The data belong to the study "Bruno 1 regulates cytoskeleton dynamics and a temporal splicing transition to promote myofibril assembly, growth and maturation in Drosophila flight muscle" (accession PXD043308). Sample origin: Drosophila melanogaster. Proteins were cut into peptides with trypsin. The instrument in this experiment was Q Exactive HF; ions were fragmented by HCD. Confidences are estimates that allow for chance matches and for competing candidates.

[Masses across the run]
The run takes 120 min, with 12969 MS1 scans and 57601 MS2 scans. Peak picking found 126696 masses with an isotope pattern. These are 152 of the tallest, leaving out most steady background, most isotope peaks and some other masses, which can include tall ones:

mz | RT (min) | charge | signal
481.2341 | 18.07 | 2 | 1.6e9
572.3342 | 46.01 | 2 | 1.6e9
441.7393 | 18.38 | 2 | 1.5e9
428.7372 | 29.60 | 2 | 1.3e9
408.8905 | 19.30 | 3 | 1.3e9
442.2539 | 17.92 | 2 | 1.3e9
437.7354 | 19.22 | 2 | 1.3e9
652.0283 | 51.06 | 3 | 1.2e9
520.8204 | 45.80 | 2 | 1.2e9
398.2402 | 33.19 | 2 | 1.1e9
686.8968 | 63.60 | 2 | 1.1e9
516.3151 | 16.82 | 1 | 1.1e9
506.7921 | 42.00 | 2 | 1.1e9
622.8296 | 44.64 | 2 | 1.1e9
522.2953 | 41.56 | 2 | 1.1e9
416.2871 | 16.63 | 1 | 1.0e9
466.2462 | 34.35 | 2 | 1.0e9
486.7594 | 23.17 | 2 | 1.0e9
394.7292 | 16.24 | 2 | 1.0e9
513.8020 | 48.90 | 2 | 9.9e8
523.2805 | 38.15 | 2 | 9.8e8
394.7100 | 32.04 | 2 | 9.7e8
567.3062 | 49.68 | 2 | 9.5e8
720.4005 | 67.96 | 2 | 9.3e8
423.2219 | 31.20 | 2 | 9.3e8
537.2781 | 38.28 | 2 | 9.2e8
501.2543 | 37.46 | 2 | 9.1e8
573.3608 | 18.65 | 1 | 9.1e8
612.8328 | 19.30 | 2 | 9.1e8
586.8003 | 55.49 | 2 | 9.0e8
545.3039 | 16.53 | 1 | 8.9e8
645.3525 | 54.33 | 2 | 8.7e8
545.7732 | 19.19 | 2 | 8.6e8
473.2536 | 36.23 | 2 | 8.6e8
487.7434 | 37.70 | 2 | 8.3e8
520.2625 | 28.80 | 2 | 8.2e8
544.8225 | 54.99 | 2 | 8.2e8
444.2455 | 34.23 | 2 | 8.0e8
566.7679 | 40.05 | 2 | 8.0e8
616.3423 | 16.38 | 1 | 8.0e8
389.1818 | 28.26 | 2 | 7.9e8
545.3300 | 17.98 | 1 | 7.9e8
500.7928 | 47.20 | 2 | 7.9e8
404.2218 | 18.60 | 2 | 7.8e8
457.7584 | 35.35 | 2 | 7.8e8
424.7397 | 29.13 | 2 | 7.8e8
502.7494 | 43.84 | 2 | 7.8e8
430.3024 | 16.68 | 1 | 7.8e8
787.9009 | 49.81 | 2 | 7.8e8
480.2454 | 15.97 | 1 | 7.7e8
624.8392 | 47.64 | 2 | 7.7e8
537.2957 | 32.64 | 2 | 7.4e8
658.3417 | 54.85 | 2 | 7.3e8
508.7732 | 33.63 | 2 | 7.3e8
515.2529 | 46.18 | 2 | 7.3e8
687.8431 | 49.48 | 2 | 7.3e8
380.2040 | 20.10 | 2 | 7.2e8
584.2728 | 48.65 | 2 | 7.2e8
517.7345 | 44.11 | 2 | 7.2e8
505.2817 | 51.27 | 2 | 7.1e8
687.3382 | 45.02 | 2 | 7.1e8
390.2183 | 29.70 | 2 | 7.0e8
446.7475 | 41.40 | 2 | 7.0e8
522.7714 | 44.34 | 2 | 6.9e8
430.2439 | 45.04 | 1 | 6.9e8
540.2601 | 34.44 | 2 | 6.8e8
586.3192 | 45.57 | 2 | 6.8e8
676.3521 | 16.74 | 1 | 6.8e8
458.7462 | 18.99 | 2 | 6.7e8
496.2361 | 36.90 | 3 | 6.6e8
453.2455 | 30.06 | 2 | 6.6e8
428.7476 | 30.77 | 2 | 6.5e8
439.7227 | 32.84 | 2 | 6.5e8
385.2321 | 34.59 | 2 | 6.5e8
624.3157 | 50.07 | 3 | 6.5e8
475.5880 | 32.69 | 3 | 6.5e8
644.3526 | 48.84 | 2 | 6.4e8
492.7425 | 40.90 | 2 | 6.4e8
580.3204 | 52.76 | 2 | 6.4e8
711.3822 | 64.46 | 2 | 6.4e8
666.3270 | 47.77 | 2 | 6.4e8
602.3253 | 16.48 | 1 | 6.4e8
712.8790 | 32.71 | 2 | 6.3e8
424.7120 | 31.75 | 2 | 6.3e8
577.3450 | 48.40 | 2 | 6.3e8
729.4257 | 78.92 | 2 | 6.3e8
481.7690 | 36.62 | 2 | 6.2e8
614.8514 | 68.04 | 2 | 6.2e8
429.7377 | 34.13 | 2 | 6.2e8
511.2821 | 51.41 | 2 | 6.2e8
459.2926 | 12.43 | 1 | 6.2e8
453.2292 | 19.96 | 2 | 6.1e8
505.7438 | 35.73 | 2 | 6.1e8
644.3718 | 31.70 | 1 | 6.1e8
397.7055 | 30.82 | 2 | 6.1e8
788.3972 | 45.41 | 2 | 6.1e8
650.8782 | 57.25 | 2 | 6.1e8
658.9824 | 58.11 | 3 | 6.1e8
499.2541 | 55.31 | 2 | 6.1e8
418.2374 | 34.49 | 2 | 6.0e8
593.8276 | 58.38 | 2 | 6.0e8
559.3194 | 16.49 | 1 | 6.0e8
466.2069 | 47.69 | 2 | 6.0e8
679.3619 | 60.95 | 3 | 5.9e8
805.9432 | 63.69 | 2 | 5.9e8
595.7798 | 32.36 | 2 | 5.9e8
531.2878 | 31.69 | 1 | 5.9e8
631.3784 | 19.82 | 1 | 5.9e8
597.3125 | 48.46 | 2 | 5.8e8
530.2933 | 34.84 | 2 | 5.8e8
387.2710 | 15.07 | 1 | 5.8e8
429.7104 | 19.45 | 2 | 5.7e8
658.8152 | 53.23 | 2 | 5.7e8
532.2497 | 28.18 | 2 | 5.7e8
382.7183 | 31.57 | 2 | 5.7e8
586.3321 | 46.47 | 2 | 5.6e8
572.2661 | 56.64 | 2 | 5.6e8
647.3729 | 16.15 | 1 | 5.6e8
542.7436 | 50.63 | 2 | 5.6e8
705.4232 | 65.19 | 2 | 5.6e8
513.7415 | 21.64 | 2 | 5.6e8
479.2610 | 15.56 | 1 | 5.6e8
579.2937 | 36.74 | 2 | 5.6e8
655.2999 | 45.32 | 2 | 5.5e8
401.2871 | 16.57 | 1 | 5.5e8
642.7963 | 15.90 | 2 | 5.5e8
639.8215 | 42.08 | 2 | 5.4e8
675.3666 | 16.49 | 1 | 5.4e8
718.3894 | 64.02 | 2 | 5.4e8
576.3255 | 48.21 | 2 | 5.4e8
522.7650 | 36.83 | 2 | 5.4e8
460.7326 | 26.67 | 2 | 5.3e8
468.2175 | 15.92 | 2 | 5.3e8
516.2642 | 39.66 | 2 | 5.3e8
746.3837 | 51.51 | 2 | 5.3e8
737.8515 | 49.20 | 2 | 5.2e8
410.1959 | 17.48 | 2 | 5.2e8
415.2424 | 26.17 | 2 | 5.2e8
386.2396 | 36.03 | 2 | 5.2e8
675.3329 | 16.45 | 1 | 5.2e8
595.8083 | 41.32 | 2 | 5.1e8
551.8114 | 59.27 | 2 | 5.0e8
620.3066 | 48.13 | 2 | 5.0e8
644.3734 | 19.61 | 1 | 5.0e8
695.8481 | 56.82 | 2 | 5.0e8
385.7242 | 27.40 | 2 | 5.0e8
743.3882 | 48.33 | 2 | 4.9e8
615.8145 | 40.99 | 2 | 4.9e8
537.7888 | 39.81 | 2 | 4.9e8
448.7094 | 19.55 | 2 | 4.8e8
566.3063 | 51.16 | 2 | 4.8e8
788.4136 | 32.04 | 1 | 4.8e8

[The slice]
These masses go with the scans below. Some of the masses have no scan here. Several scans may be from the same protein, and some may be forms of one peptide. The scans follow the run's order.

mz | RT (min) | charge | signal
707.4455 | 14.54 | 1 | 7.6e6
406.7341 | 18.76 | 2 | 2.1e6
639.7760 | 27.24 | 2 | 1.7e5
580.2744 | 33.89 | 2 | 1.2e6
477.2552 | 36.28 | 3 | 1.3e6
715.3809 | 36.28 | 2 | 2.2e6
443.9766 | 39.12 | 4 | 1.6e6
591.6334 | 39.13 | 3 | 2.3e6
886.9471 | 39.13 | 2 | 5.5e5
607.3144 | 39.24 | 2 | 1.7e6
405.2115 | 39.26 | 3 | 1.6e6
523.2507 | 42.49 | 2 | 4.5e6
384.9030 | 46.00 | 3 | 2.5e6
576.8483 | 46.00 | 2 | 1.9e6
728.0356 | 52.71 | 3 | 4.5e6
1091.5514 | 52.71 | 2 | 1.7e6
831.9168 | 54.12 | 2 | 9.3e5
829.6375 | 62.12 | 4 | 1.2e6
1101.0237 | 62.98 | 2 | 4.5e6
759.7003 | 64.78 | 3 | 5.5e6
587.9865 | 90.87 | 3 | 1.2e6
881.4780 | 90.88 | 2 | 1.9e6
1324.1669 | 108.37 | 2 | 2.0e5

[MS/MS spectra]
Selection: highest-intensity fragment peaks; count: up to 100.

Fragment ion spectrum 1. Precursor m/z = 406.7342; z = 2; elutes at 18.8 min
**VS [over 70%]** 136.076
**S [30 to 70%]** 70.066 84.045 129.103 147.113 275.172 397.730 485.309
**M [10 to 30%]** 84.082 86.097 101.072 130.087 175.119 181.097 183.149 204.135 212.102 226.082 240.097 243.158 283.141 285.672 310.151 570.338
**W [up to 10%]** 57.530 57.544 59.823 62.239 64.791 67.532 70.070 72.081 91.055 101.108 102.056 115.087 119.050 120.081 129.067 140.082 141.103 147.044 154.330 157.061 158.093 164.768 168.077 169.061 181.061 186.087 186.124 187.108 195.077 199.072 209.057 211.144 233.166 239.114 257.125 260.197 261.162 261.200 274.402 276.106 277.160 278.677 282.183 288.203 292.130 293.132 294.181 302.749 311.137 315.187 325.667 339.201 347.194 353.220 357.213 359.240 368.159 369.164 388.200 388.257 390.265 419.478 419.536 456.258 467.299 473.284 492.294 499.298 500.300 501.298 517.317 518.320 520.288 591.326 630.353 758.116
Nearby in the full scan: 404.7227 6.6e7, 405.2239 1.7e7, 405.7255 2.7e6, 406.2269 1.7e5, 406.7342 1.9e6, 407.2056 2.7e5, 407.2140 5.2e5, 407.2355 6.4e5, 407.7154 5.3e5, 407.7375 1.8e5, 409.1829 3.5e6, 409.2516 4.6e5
Peaks accounted for:
147.113,y1
204.135,y2
275.172,y3
388.257,y4
485.309,y5
243.158,y5^2
278.677,y6^2
186.087,b2
257.125,b3
129.103,y1-18
130.087,y1-17
186.124,y2-18
187.108,y2-17
168.077,b2-18
169.061,b2-17
239.114,b3-18
240.097,b3-17
310.151,b4-18
311.137,b4-17
520.288,b6-18
591.326,b7-18
101.072,a1
158.093,a2
397.730,precursor-18^2
129.067,int. GA
183.149,int. PI-28
211.144,int. PI
282.183,int. API
339.201,int. PIAG
353.220,int. AAPI
70.066,immonium P
84.045,immonium Q-17
84.082,immonium K-17
86.097,immonium L/I
101.108,immonium K
Proposed peptide: QGAAPIAGK (0.99)

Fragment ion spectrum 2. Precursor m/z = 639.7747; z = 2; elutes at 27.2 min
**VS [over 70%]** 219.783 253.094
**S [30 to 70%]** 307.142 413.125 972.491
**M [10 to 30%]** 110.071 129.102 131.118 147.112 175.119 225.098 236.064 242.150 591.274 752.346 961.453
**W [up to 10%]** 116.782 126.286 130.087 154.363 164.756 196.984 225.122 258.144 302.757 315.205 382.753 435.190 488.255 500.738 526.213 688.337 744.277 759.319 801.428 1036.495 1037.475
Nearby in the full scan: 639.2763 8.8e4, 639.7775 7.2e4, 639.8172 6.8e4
Peaks accounted for:
147.112,y1
307.142,y2
752.346,y6
253.094,b2
413.125,b3
526.213,b4
744.277,b6
129.102,y1-18
130.087,y1-17
801.428,y7-64
225.098,a2
110.071,immonium H
Proposed peptide: DHC(+57.02)IAM(+15.99)VQC(+57.02)K isolated at M+1 (0.99)

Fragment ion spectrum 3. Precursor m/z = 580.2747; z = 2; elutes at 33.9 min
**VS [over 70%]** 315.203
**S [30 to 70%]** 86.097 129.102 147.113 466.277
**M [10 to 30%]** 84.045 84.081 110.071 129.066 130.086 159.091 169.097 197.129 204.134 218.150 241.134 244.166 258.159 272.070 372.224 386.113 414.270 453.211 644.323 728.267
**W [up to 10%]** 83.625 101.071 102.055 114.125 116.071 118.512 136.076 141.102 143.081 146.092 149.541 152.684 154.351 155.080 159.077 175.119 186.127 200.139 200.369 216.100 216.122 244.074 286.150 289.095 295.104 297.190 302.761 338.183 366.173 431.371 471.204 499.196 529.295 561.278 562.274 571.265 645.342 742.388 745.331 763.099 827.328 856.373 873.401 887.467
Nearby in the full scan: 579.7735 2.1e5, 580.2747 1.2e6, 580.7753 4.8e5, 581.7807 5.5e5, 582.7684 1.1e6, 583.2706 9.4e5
Peaks accounted for:
147.113,y1
218.150,y2
315.203,y3
414.270,y4
529.295,y5
644.323,y6
289.095,b2
129.102,y1-18
130.086,y1-17
200.139,y2-18
297.190,y3-18
272.070,b2-17
386.113,b3-17
499.196,b4-17
728.267,b6-18
827.328,b7-18
101.071,a1
571.265,precursor-18^2
141.102,int. PA-28
169.097,int. PA
197.129,int. VP
84.045,immonium Q-17
84.081,immonium K-17
86.097,immonium L/I
Proposed peptide: QC(+57.02)NIDDVPAK (0.99)

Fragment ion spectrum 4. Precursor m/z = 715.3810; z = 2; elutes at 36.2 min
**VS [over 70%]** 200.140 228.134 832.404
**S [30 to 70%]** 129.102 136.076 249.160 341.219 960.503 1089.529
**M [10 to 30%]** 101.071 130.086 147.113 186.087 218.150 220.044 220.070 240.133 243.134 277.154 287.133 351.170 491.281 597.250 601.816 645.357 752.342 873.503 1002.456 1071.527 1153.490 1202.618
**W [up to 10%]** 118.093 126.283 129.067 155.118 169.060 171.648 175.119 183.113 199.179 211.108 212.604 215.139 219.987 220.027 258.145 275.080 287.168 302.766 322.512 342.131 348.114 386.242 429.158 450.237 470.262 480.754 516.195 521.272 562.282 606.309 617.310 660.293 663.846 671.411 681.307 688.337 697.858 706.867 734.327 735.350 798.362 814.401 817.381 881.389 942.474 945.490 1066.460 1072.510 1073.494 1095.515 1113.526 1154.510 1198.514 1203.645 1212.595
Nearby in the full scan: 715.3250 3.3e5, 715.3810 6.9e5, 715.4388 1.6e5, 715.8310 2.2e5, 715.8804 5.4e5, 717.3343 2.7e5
Peaks accounted for:
147.113,y1
218.150,y2
491.281,y5
606.309,y6
735.350,y7
832.404,y8
960.503,y9
480.754,y9^2
1089.529,y10
1202.618,y11
601.816,y11^2
228.134,b2
341.219,b3
470.262,b4
1212.595,b11
129.102,y1-18
130.086,y1-17
386.242,y4-18
814.401,y8-18
1071.527,y10-18
1072.510,y10-17
211.108,b2-17
200.140,a2
706.867,precursor-17^2
215.139,int. IE-28
240.133,int. EK-18
243.134,int. IE
258.145,int. EK
342.131,int. PED
516.195,int. PEDSS
Proposed peptide: NLIEKPEDSSVAK (0.99)

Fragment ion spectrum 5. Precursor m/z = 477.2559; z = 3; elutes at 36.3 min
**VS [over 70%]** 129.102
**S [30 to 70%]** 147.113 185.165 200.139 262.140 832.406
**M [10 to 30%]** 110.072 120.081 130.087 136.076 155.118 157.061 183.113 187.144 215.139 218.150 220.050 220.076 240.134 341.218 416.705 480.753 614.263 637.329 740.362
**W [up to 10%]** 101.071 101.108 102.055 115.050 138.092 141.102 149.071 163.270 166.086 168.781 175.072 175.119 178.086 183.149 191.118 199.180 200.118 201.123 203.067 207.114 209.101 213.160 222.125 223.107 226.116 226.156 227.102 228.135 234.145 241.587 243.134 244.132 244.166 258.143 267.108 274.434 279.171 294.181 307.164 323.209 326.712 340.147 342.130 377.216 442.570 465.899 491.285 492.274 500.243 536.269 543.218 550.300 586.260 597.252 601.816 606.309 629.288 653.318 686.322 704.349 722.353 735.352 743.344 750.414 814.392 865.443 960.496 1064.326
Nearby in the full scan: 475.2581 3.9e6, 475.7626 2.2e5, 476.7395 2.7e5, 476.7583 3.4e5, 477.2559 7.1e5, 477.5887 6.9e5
Same neutral mass as scan 4, at another charge and at about the same time. Recurring here: that scan's y2, y5, y6, y7, y8, y9, y9^2 and y11^2.
Peaks accounted for:
147.113,y1
218.150,y2
491.285,y5
606.309,y6
735.352,y7
832.406,y8
416.705,y8^2
960.496,y9
480.753,y9^2
601.816,y11^2
228.135,b2
341.218,b3
129.102,y1-18
130.087,y1-17
201.123,y2-17
814.392,y8-18
536.269,y10-18^2
323.209,b3-18
200.139,a2
240.134,int. SVA-18
258.143,int. SVA
342.130,int. PED
101.108,immonium K
102.055,immonium E
Proposed peptide: NLIEKPEDSSVAK (0.99)

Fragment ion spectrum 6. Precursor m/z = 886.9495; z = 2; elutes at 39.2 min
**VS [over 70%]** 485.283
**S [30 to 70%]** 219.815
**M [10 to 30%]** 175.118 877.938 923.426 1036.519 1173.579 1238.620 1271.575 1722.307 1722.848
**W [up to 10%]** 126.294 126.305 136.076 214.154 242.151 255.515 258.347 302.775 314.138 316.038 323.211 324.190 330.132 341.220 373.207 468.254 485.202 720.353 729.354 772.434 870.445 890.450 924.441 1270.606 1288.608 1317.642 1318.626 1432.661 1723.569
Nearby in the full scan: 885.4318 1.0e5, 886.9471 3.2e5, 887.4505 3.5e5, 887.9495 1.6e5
Peaks accounted for:
175.118,y1
485.283,y4
729.354,y6
923.426,y8
1036.519,y9
1432.661,y12
242.151,b2
341.220,b3
1173.579,b10
1288.608,b11
468.254,y4-17
323.211,b3-18
324.190,b3-17
720.353,b6-17
890.450,b8-17
1270.606,b11-18
1271.575,b11-17
214.154,a2
877.938,precursor-18^2
Proposed peptide: QIVMQHLGHEDPNVR (0.99)

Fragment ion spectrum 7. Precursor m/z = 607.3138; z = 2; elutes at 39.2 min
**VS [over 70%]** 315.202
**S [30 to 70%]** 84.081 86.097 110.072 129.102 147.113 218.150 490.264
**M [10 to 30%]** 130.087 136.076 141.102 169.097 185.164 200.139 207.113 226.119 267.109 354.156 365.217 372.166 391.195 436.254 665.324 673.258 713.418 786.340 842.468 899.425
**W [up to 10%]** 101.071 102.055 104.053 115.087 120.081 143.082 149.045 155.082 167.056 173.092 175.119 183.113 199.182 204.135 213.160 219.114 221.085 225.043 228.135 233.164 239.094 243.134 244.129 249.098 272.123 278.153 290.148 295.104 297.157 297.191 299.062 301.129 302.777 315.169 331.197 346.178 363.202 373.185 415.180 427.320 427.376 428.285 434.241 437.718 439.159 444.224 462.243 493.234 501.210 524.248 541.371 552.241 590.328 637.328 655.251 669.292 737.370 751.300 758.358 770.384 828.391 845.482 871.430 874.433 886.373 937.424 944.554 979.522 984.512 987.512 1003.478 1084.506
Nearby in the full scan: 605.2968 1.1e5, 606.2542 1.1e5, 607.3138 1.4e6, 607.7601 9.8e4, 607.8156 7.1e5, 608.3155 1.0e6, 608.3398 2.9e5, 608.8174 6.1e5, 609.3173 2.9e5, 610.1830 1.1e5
Peaks accounted for:
147.113,y1
218.150,y2
315.202,y3
428.285,y4
541.371,y5
713.418,y7
842.468,y8
979.522,y9
490.264,y9^2
372.166,b3
501.210,b4
673.258,b6
786.340,b7
899.425,b8
129.102,y1-18
130.087,y1-17
200.139,y2-18
297.191,y3-18
354.156,b3-18
655.251,b6-18
207.113,a2
871.430,a8
141.102,int. PA-28
169.097,int. PA
249.098,int. HE-18
267.109,int. HE
301.129,int. YH
415.180,int. EGDL
439.159,int. HEGD
84.081,immonium K-17
86.097,immonium L/I
102.055,immonium E
110.072,immonium H
136.076,immonium Y
Proposed peptide: AYHEGDLLPAK (0.99)

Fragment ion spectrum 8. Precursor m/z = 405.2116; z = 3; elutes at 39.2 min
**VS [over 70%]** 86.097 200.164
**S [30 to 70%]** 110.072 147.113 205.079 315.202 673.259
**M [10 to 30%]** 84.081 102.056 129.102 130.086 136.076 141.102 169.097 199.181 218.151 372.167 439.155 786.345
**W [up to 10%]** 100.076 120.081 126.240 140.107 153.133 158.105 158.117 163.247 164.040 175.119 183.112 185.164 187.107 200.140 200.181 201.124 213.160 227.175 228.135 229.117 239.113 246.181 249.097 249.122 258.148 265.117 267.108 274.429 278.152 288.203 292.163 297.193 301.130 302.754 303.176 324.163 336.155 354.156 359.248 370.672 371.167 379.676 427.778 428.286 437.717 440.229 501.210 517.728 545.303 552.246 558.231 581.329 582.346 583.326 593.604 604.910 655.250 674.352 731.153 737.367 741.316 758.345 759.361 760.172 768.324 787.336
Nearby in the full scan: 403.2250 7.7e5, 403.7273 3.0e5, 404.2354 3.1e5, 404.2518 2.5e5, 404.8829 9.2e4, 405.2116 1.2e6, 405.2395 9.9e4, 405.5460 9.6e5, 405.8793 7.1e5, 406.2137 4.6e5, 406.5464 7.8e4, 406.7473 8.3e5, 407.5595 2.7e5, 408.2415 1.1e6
Same neutral mass as scan 7, at another charge and at about the same time. Recurring here: scan 7's b3, b4, b6, b7, y1, y2, y3 and y4.
Peaks accounted for:
147.113,y1
218.151,y2
315.202,y3
158.105,y3^2
428.286,y4
372.167,b3
501.210,b4
558.231,b5
673.259,b6
786.345,b7
129.102,y1-18
130.086,y1-17
200.140,y2-18
201.124,y2-17
297.193,y3-18
354.156,b3-18
655.250,b6-18
758.345,a7
141.102,int. PA-28
169.097,int. PA
199.181,int. LL-28
227.175,int. LL
229.117,int. DL
239.113,int. HE-28
249.097,int. HE-18
267.108,int. HE
301.130,int. YH
439.155,int. HEGD
84.081,immonium K-17
86.097,immonium L/I
102.056,immonium E
110.072,immonium H
136.076,immonium Y
Proposed peptide: AYHEGDLLPAK (0.99)

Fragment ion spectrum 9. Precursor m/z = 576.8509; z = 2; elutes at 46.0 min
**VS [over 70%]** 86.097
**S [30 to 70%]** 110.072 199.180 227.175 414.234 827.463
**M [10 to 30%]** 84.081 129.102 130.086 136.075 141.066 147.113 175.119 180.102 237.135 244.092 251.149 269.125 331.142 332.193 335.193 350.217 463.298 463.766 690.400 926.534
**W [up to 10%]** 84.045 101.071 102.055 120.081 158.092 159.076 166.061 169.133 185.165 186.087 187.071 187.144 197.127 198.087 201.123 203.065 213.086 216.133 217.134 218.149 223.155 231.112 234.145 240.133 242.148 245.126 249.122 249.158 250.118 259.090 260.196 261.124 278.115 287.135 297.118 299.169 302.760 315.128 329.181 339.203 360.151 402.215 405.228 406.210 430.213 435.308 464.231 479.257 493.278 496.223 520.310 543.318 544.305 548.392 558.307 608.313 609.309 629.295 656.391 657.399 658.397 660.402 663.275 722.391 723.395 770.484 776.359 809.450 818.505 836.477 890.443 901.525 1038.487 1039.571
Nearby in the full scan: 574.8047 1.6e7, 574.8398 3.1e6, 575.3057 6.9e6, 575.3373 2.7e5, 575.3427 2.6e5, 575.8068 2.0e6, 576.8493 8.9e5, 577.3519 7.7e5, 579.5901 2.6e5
Peaks accounted for:
147.113,y1
234.145,y2
335.193,y3
464.231,y4
690.400,y6
827.463,y7
414.234,y7^2
926.534,y8
463.766,y8^2
520.310,y9^2
227.175,b2
463.298,b4
818.505,b7
129.102,y1-18
130.086,y1-17
216.133,y2-18
809.450,y7-18
405.228,y7-18^2
199.180,a2
435.308,a4
223.155,int. HL-28
237.135,int. VH
251.149,int. HL
350.217,int. LVH
493.278,int. HLLE
84.045,immonium E-18
84.081,immonium K-17
86.097,immonium L/I
102.055,immonium E
110.072,immonium H
Proposed peptide: ILVHLLETSK (0.99)

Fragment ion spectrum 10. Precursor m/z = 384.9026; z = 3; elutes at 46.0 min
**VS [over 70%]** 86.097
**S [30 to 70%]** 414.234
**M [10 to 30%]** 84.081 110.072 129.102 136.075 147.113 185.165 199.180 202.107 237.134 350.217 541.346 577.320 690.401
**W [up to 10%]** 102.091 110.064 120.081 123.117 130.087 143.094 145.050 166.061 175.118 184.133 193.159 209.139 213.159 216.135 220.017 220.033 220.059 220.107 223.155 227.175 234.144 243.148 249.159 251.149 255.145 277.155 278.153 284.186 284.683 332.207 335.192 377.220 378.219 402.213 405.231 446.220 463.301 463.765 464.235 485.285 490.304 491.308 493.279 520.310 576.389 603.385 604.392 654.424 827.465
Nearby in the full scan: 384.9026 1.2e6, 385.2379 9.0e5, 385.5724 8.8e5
Same neutral mass as scan 9, at another charge and at about the same time. Recurring here: that scan's y2, y3, y4, y6, y7, y7^2, y8^2 and y9^2.
Peaks accounted for:
147.113,y1
234.144,y2
335.192,y3
464.235,y4
577.320,y5
690.401,y6
827.465,y7
414.234,y7^2
463.765,y8^2
520.310,y9^2
227.175,b2
463.301,b4
576.389,b5
129.102,y1-18
130.087,y1-17
216.135,y2-18
446.220,y4-18
405.231,y7-18^2
199.180,a2
185.165,int. LV-28
209.139,int. VH-28
213.159,int. LV
223.155,int. HL-28
237.134,int. VH
251.149,int. HL
350.217,int. LVH
493.279,int. HLLE
84.081,immonium K-17
86.097,immonium L/I
110.072,immonium H
Proposed peptide: ILVHLLETSK (0.90)

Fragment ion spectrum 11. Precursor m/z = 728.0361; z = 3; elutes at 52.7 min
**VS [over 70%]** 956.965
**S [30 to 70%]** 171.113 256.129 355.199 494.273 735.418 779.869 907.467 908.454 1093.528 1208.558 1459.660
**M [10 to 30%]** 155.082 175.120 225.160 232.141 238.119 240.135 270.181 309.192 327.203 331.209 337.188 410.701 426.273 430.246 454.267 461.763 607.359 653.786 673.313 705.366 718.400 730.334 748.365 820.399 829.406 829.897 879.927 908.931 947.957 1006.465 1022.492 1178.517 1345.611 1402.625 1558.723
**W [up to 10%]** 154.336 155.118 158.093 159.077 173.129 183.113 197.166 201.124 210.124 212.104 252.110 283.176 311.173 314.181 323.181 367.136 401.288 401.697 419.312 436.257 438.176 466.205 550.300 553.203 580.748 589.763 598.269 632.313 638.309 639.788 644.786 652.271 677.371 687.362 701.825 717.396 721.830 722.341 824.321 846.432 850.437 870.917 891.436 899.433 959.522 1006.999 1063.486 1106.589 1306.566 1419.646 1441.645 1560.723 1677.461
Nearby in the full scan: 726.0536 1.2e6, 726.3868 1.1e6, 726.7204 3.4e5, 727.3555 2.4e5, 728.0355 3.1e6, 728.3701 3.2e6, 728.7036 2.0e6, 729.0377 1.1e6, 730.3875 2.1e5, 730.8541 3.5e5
Peaks accounted for:
175.120,y1
232.141,y2
331.209,y3
494.273,y4
607.359,y5
735.418,y6
850.437,y7
907.467,y8
1022.492,y9
1093.528,y10
1208.558,y11
1345.611,y12
673.313,y12^2
1402.625,y13
701.825,y13^2
1459.660,y14
730.334,y14^2
1558.723,y15
779.869,y15^2
829.406,y16^2
879.927,y17^2
956.965,y19^2
638.309,y19^3
171.113,b2
270.181,b3
158.093,y1-17
314.181,y3-17
1441.645,y14-18
820.399,y16-18^2
870.917,y17-18^2
899.433,y18-18^2
947.957,y19-18^2
155.082,int. PG
159.077,int. GT
173.129,int. TV-28
183.113,int. TV-18
201.124,int. TV
238.119,int. PGT-18
252.110,int. GGH
256.129,int. PGT
355.199,int. VPGT
367.136,int. GGHD
454.267,int. PGTVV
Proposed peptide: GIVPGTVVGGHDADGDQIYVGR (0.98)

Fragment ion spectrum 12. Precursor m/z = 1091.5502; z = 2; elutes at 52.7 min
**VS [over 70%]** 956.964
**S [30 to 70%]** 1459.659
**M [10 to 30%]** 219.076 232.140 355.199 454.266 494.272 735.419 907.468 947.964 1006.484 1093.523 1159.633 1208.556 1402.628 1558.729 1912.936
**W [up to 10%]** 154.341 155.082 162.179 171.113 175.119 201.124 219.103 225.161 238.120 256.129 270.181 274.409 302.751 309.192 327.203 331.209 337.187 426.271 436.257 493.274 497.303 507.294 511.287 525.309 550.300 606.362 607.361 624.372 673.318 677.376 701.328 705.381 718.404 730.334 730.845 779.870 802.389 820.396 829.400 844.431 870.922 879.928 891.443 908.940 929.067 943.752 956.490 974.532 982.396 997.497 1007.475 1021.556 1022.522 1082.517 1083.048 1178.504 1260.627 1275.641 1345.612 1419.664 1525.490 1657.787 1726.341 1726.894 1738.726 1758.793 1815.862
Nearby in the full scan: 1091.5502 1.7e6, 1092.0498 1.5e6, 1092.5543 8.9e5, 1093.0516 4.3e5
Same neutral mass as scan 11, in a different charge state and at about the same time. Recurring here: scan 11's y13, y14, y14^2, y15, y15^2, y16^2, y17^2 and y19^2.
Peaks accounted for:
175.119,y1
232.140,y2
331.209,y3
494.272,y4
607.361,y5
735.419,y6
907.468,y8
1093.523,y10
1208.556,y11
1345.612,y12
673.318,y12^2
1402.628,y13
1459.659,y14
730.334,y14^2
1558.729,y15
779.870,y15^2
1657.787,y16
829.400,y16^2
879.928,y17^2
1815.862,y18
1912.936,y19
956.964,y19^2
1006.484,y20^2
171.113,b2
270.181,b3
525.309,b6
624.372,b7
974.532,b11
1275.641,b14
820.396,y16-18^2
870.922,y17-18^2
947.964,y19-18^2
997.497,y20-18^2
507.294,b6-18
606.362,b7-18
1083.048,precursor-17^2
155.082,int. PG
201.124,int. TV
238.120,int. PGT-18
256.129,int. PGT
355.199,int. VPGT
454.266,int. PGTVV
511.287,int. PGTVVG
Proposed peptide: GIVPGTVVGGHDADGDQIYVGR (0.99)

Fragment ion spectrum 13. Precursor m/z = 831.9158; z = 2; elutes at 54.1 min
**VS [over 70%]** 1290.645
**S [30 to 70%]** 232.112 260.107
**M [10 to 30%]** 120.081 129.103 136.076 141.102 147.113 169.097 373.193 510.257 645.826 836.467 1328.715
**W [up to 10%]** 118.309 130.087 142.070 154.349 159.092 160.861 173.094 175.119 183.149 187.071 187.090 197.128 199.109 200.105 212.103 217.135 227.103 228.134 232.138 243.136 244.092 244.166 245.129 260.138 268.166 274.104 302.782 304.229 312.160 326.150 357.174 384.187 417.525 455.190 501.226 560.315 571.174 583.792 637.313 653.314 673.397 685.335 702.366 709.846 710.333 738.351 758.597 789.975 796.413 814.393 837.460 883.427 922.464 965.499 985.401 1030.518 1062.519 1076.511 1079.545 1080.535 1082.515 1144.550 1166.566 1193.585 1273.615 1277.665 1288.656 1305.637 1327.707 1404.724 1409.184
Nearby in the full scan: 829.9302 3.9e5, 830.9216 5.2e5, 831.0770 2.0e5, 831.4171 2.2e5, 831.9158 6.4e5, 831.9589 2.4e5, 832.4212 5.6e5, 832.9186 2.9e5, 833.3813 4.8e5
Peaks accounted for:
175.119,y1
560.315,y5
673.397,y6
836.467,y7
965.499,y8
1079.545,y9
1193.585,y10
1290.645,y11
645.826,y11^2
702.366,y12^2
260.107,b2
373.193,b3
1062.519,y9-17
1273.615,y11-17
637.313,y11-17^2
232.112,a2
212.103,int. PN
244.092,int. NE
455.190,int. PNNE
136.076,immonium Y
Proposed peptide: C(+57.02)VIPNNEYIQSVAR (0.99)

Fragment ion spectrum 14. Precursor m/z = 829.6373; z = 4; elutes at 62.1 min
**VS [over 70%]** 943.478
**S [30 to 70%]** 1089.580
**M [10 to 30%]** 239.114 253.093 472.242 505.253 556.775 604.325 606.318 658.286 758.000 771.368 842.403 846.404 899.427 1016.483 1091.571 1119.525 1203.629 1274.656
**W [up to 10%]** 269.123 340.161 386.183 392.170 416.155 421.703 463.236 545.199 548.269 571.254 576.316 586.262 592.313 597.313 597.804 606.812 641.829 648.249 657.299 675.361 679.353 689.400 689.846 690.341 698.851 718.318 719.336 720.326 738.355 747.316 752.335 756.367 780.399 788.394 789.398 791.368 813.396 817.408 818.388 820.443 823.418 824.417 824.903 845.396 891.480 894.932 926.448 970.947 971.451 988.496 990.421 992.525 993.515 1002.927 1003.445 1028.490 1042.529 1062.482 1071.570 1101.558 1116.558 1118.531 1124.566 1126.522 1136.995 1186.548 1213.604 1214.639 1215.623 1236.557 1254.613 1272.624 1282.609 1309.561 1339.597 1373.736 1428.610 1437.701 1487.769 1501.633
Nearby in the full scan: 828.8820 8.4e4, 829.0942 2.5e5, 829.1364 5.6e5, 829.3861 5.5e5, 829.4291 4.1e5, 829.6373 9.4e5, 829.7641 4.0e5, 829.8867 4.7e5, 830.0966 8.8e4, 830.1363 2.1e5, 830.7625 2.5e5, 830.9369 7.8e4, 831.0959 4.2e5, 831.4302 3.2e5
Peaks accounted for:
392.170,y3
505.253,y4
604.325,y5
675.361,y6
789.398,y7
943.478,y9
472.242,y9^2
1213.604,y12
1437.701,y14
845.396,y16^2
894.932,y17^2
1016.483,y19^2
1126.522,y21^2
1236.557,y23^2
253.093,b2
416.155,b3
545.199,b4
658.286,b5
771.368,b6
386.183,b6^2
842.403,b7
421.703,b7^2
899.427,b8
1062.482,b9
1119.525,b10
1339.597,b12
758.000,b20^3
926.448,y9-17
269.123,int. PGN
340.161,int. PGNA
Proposed peptide: HDYELLAGYGYGWVHDSHGNVPGNAVLC(+57.02)GR isolated at M+2 (0.99)

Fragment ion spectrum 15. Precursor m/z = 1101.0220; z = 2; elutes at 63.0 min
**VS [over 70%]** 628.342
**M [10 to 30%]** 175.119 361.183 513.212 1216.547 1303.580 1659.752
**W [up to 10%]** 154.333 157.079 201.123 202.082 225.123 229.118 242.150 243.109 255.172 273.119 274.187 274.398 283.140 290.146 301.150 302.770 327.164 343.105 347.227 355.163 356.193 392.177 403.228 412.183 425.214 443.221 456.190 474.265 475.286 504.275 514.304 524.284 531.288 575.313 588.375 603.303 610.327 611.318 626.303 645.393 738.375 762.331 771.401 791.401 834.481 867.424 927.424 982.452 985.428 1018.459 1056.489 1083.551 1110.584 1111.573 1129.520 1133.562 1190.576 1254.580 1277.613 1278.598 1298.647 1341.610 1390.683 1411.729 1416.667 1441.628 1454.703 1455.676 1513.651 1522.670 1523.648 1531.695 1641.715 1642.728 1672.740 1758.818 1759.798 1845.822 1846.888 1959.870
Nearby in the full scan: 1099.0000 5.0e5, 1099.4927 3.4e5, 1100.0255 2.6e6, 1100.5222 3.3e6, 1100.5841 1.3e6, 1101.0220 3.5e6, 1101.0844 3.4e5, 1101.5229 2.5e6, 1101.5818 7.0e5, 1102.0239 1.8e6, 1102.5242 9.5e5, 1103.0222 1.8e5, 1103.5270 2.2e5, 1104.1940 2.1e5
Peaks accounted for:
175.119,y1
274.187,y2
403.228,y3
504.275,y4
575.313,y5
738.375,y6
867.424,y7
982.452,y8
1129.520,y9
1216.547,y10
1303.580,y11
1416.667,y12
1531.695,y13
1659.752,y14
1758.818,y15
1845.822,y16
1959.870,y17
242.150,b2
356.193,b3
443.221,b4
1641.715,y14-18
1642.728,y14-17
225.123,b2-17
425.214,b4-18
524.284,b5-18
283.140,int. NSV-18
301.150,int. NSV
Proposed peptide: LQNSVQDLSSFDEYATEVR (0.99)

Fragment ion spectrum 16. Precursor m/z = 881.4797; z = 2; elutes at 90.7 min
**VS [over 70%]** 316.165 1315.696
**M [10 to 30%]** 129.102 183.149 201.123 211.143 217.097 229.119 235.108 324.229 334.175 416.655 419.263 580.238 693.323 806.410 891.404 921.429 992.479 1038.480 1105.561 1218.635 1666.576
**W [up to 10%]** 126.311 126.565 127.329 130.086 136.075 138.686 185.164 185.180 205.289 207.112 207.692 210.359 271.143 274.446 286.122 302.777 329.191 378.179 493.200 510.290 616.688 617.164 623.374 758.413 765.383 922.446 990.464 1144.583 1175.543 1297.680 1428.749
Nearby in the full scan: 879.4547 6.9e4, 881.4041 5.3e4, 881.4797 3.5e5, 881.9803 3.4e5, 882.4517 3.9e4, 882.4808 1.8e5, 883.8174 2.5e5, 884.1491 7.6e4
Peaks accounted for:
378.179,y3
493.200,y4
580.238,y5
693.323,y6
806.410,y7
921.429,y8
992.479,y9
1105.561,y10
1218.635,y11
1315.696,y12
1428.749,y13
235.108,b2
334.175,b3
129.102,y1-18
130.086,y1-17
201.123,y2-17
1297.680,y12-18
217.097,b2-18
316.165,b3-18
207.112,a2
183.149,int. IP-28
211.143,int. IP
229.119,int. DI
324.229,int. IPI
510.290,int. PILAD
623.374,int. PILADI
Proposed peptide: FSVIPILADILSDC(+57.02)AK (0.99)

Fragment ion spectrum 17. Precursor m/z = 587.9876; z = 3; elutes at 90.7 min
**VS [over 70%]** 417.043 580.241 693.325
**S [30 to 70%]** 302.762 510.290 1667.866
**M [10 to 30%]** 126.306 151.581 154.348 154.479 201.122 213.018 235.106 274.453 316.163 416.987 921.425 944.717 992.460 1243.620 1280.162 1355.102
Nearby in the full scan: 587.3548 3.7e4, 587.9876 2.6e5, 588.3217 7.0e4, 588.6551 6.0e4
Same neutral mass as scan 16, at another charge and at about the same time. Shared peaks include that scan's b2, y5, y6, y8 and y9.
Peaks accounted for:
580.241,y5
693.325,y6
921.425,y8
992.460,y9
235.106,b2
201.122,y2-17
316.163,b3-18
510.290,int. PILAD
Proposed peptide: FSVIPILADILSDC(+57.02)AK (0.90)

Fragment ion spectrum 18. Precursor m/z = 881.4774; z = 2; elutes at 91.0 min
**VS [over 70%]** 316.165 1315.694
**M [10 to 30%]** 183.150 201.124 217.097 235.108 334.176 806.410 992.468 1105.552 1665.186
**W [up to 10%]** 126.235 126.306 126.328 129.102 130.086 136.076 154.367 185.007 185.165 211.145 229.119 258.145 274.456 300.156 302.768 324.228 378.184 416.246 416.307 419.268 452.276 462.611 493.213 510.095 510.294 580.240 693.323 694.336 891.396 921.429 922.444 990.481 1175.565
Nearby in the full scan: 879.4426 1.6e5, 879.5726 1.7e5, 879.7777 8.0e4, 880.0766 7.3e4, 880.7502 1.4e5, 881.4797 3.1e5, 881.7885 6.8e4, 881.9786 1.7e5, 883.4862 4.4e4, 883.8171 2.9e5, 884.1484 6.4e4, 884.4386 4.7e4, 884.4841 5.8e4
The same neutral mass as scan 17, at another charge and at about the same time. Recurring here: that scan's b2, y5, y6, y8 and y9.
Peaks accounted for:
378.184,y3
493.213,y4
580.240,y5
693.323,y6
806.410,y7
921.429,y8
992.468,y9
1105.552,y10
1315.694,y12
235.108,b2
334.176,b3
129.102,y1-18
130.086,y1-17
201.124,y2-17
217.097,b2-18
316.165,b3-18
183.150,int. IP-28
211.145,int. IP
229.119,int. DI
300.156,int. LAD
324.228,int. IPI
510.294,int. PILAD
Proposed peptide: FSVIPILADILSDC(+57.02)AK (0.99)

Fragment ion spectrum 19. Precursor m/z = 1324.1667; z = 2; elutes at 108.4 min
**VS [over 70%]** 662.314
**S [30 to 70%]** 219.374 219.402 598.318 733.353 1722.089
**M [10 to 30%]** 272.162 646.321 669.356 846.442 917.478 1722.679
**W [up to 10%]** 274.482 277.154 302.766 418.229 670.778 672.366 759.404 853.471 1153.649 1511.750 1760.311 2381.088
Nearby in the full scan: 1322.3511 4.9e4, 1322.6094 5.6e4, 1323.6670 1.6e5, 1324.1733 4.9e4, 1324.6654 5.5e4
Peaks accounted for: no ion series assigned
Proposed peptide: unassigned

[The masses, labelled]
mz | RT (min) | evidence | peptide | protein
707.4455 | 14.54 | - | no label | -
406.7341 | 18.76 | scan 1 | QGAAPIAGK | VhaSFD
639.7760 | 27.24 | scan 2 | DHC(+57.02)IAM(+15.99)VQC(+57.02)K isolated at M+1 | VhaSFD
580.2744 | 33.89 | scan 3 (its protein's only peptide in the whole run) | QC(+57.02)NIDDVPAK | Ras64B (rests on one peptide)
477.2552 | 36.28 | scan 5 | NLIEKPEDSSVAK | VhaSFD
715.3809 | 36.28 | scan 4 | NLIEKPEDSSVAK | VhaSFD
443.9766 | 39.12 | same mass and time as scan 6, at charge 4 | QIVMQHLGHEDPNVR | VhaSFD
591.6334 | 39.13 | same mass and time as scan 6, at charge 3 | QIVMQHLGHEDPNVR | VhaSFD
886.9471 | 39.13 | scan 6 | QIVMQHLGHEDPNVR | VhaSFD
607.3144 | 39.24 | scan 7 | AYHEGDLLPAK | RE03883p (Q7JZZ3)
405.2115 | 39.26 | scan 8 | AYHEGDLLPAK | RE03883p (Q7JZZ3)
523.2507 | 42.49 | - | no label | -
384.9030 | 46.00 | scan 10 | ILVHLLETSK | VhaSFD
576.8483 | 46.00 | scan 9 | ILVHLLETSK | VhaSFD
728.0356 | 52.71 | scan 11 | GIVPGTVVGGHDADGDQIYVGR | RE03883p (Q7JZZ3)
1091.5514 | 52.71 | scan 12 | GIVPGTVVGGHDADGDQIYVGR | RE03883p (Q7JZZ3)
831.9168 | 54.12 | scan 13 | C(+57.02)VIPNNEYIQSVAR | a variant or close relative of VhaSFD
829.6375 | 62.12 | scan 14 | HDYELLAGYGYGWVHDSHGNVPGNAVLC(+57.02)GR isolated at M+2 | RE03883p (Q7JZZ3)
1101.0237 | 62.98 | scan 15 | LQNSVQDLSSFDEYATEVR | VhaSFD
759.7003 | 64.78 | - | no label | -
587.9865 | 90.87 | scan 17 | FSVIPILADILSDC(+57.02)AK | VhaSFD
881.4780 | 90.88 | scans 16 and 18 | FSVIPILADILSDC(+57.02)AK | VhaSFD
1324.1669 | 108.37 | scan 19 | no label | -

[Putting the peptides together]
- Scans 1, 2, 4, 5, 6, 9, 10, 13, 15, 16, 17 and 18: 8 peptides of V-type proton ATPase subunit H (VhaSFD, Q9V3J1) or of its close relatives.
- Scans 7, 8, 11, 12 and 14: 3 peptides of RE03883p (Dmel\CG13321, Q7JZZ3). These scans cover residues 155-187 and 207-236 of its 286 residues.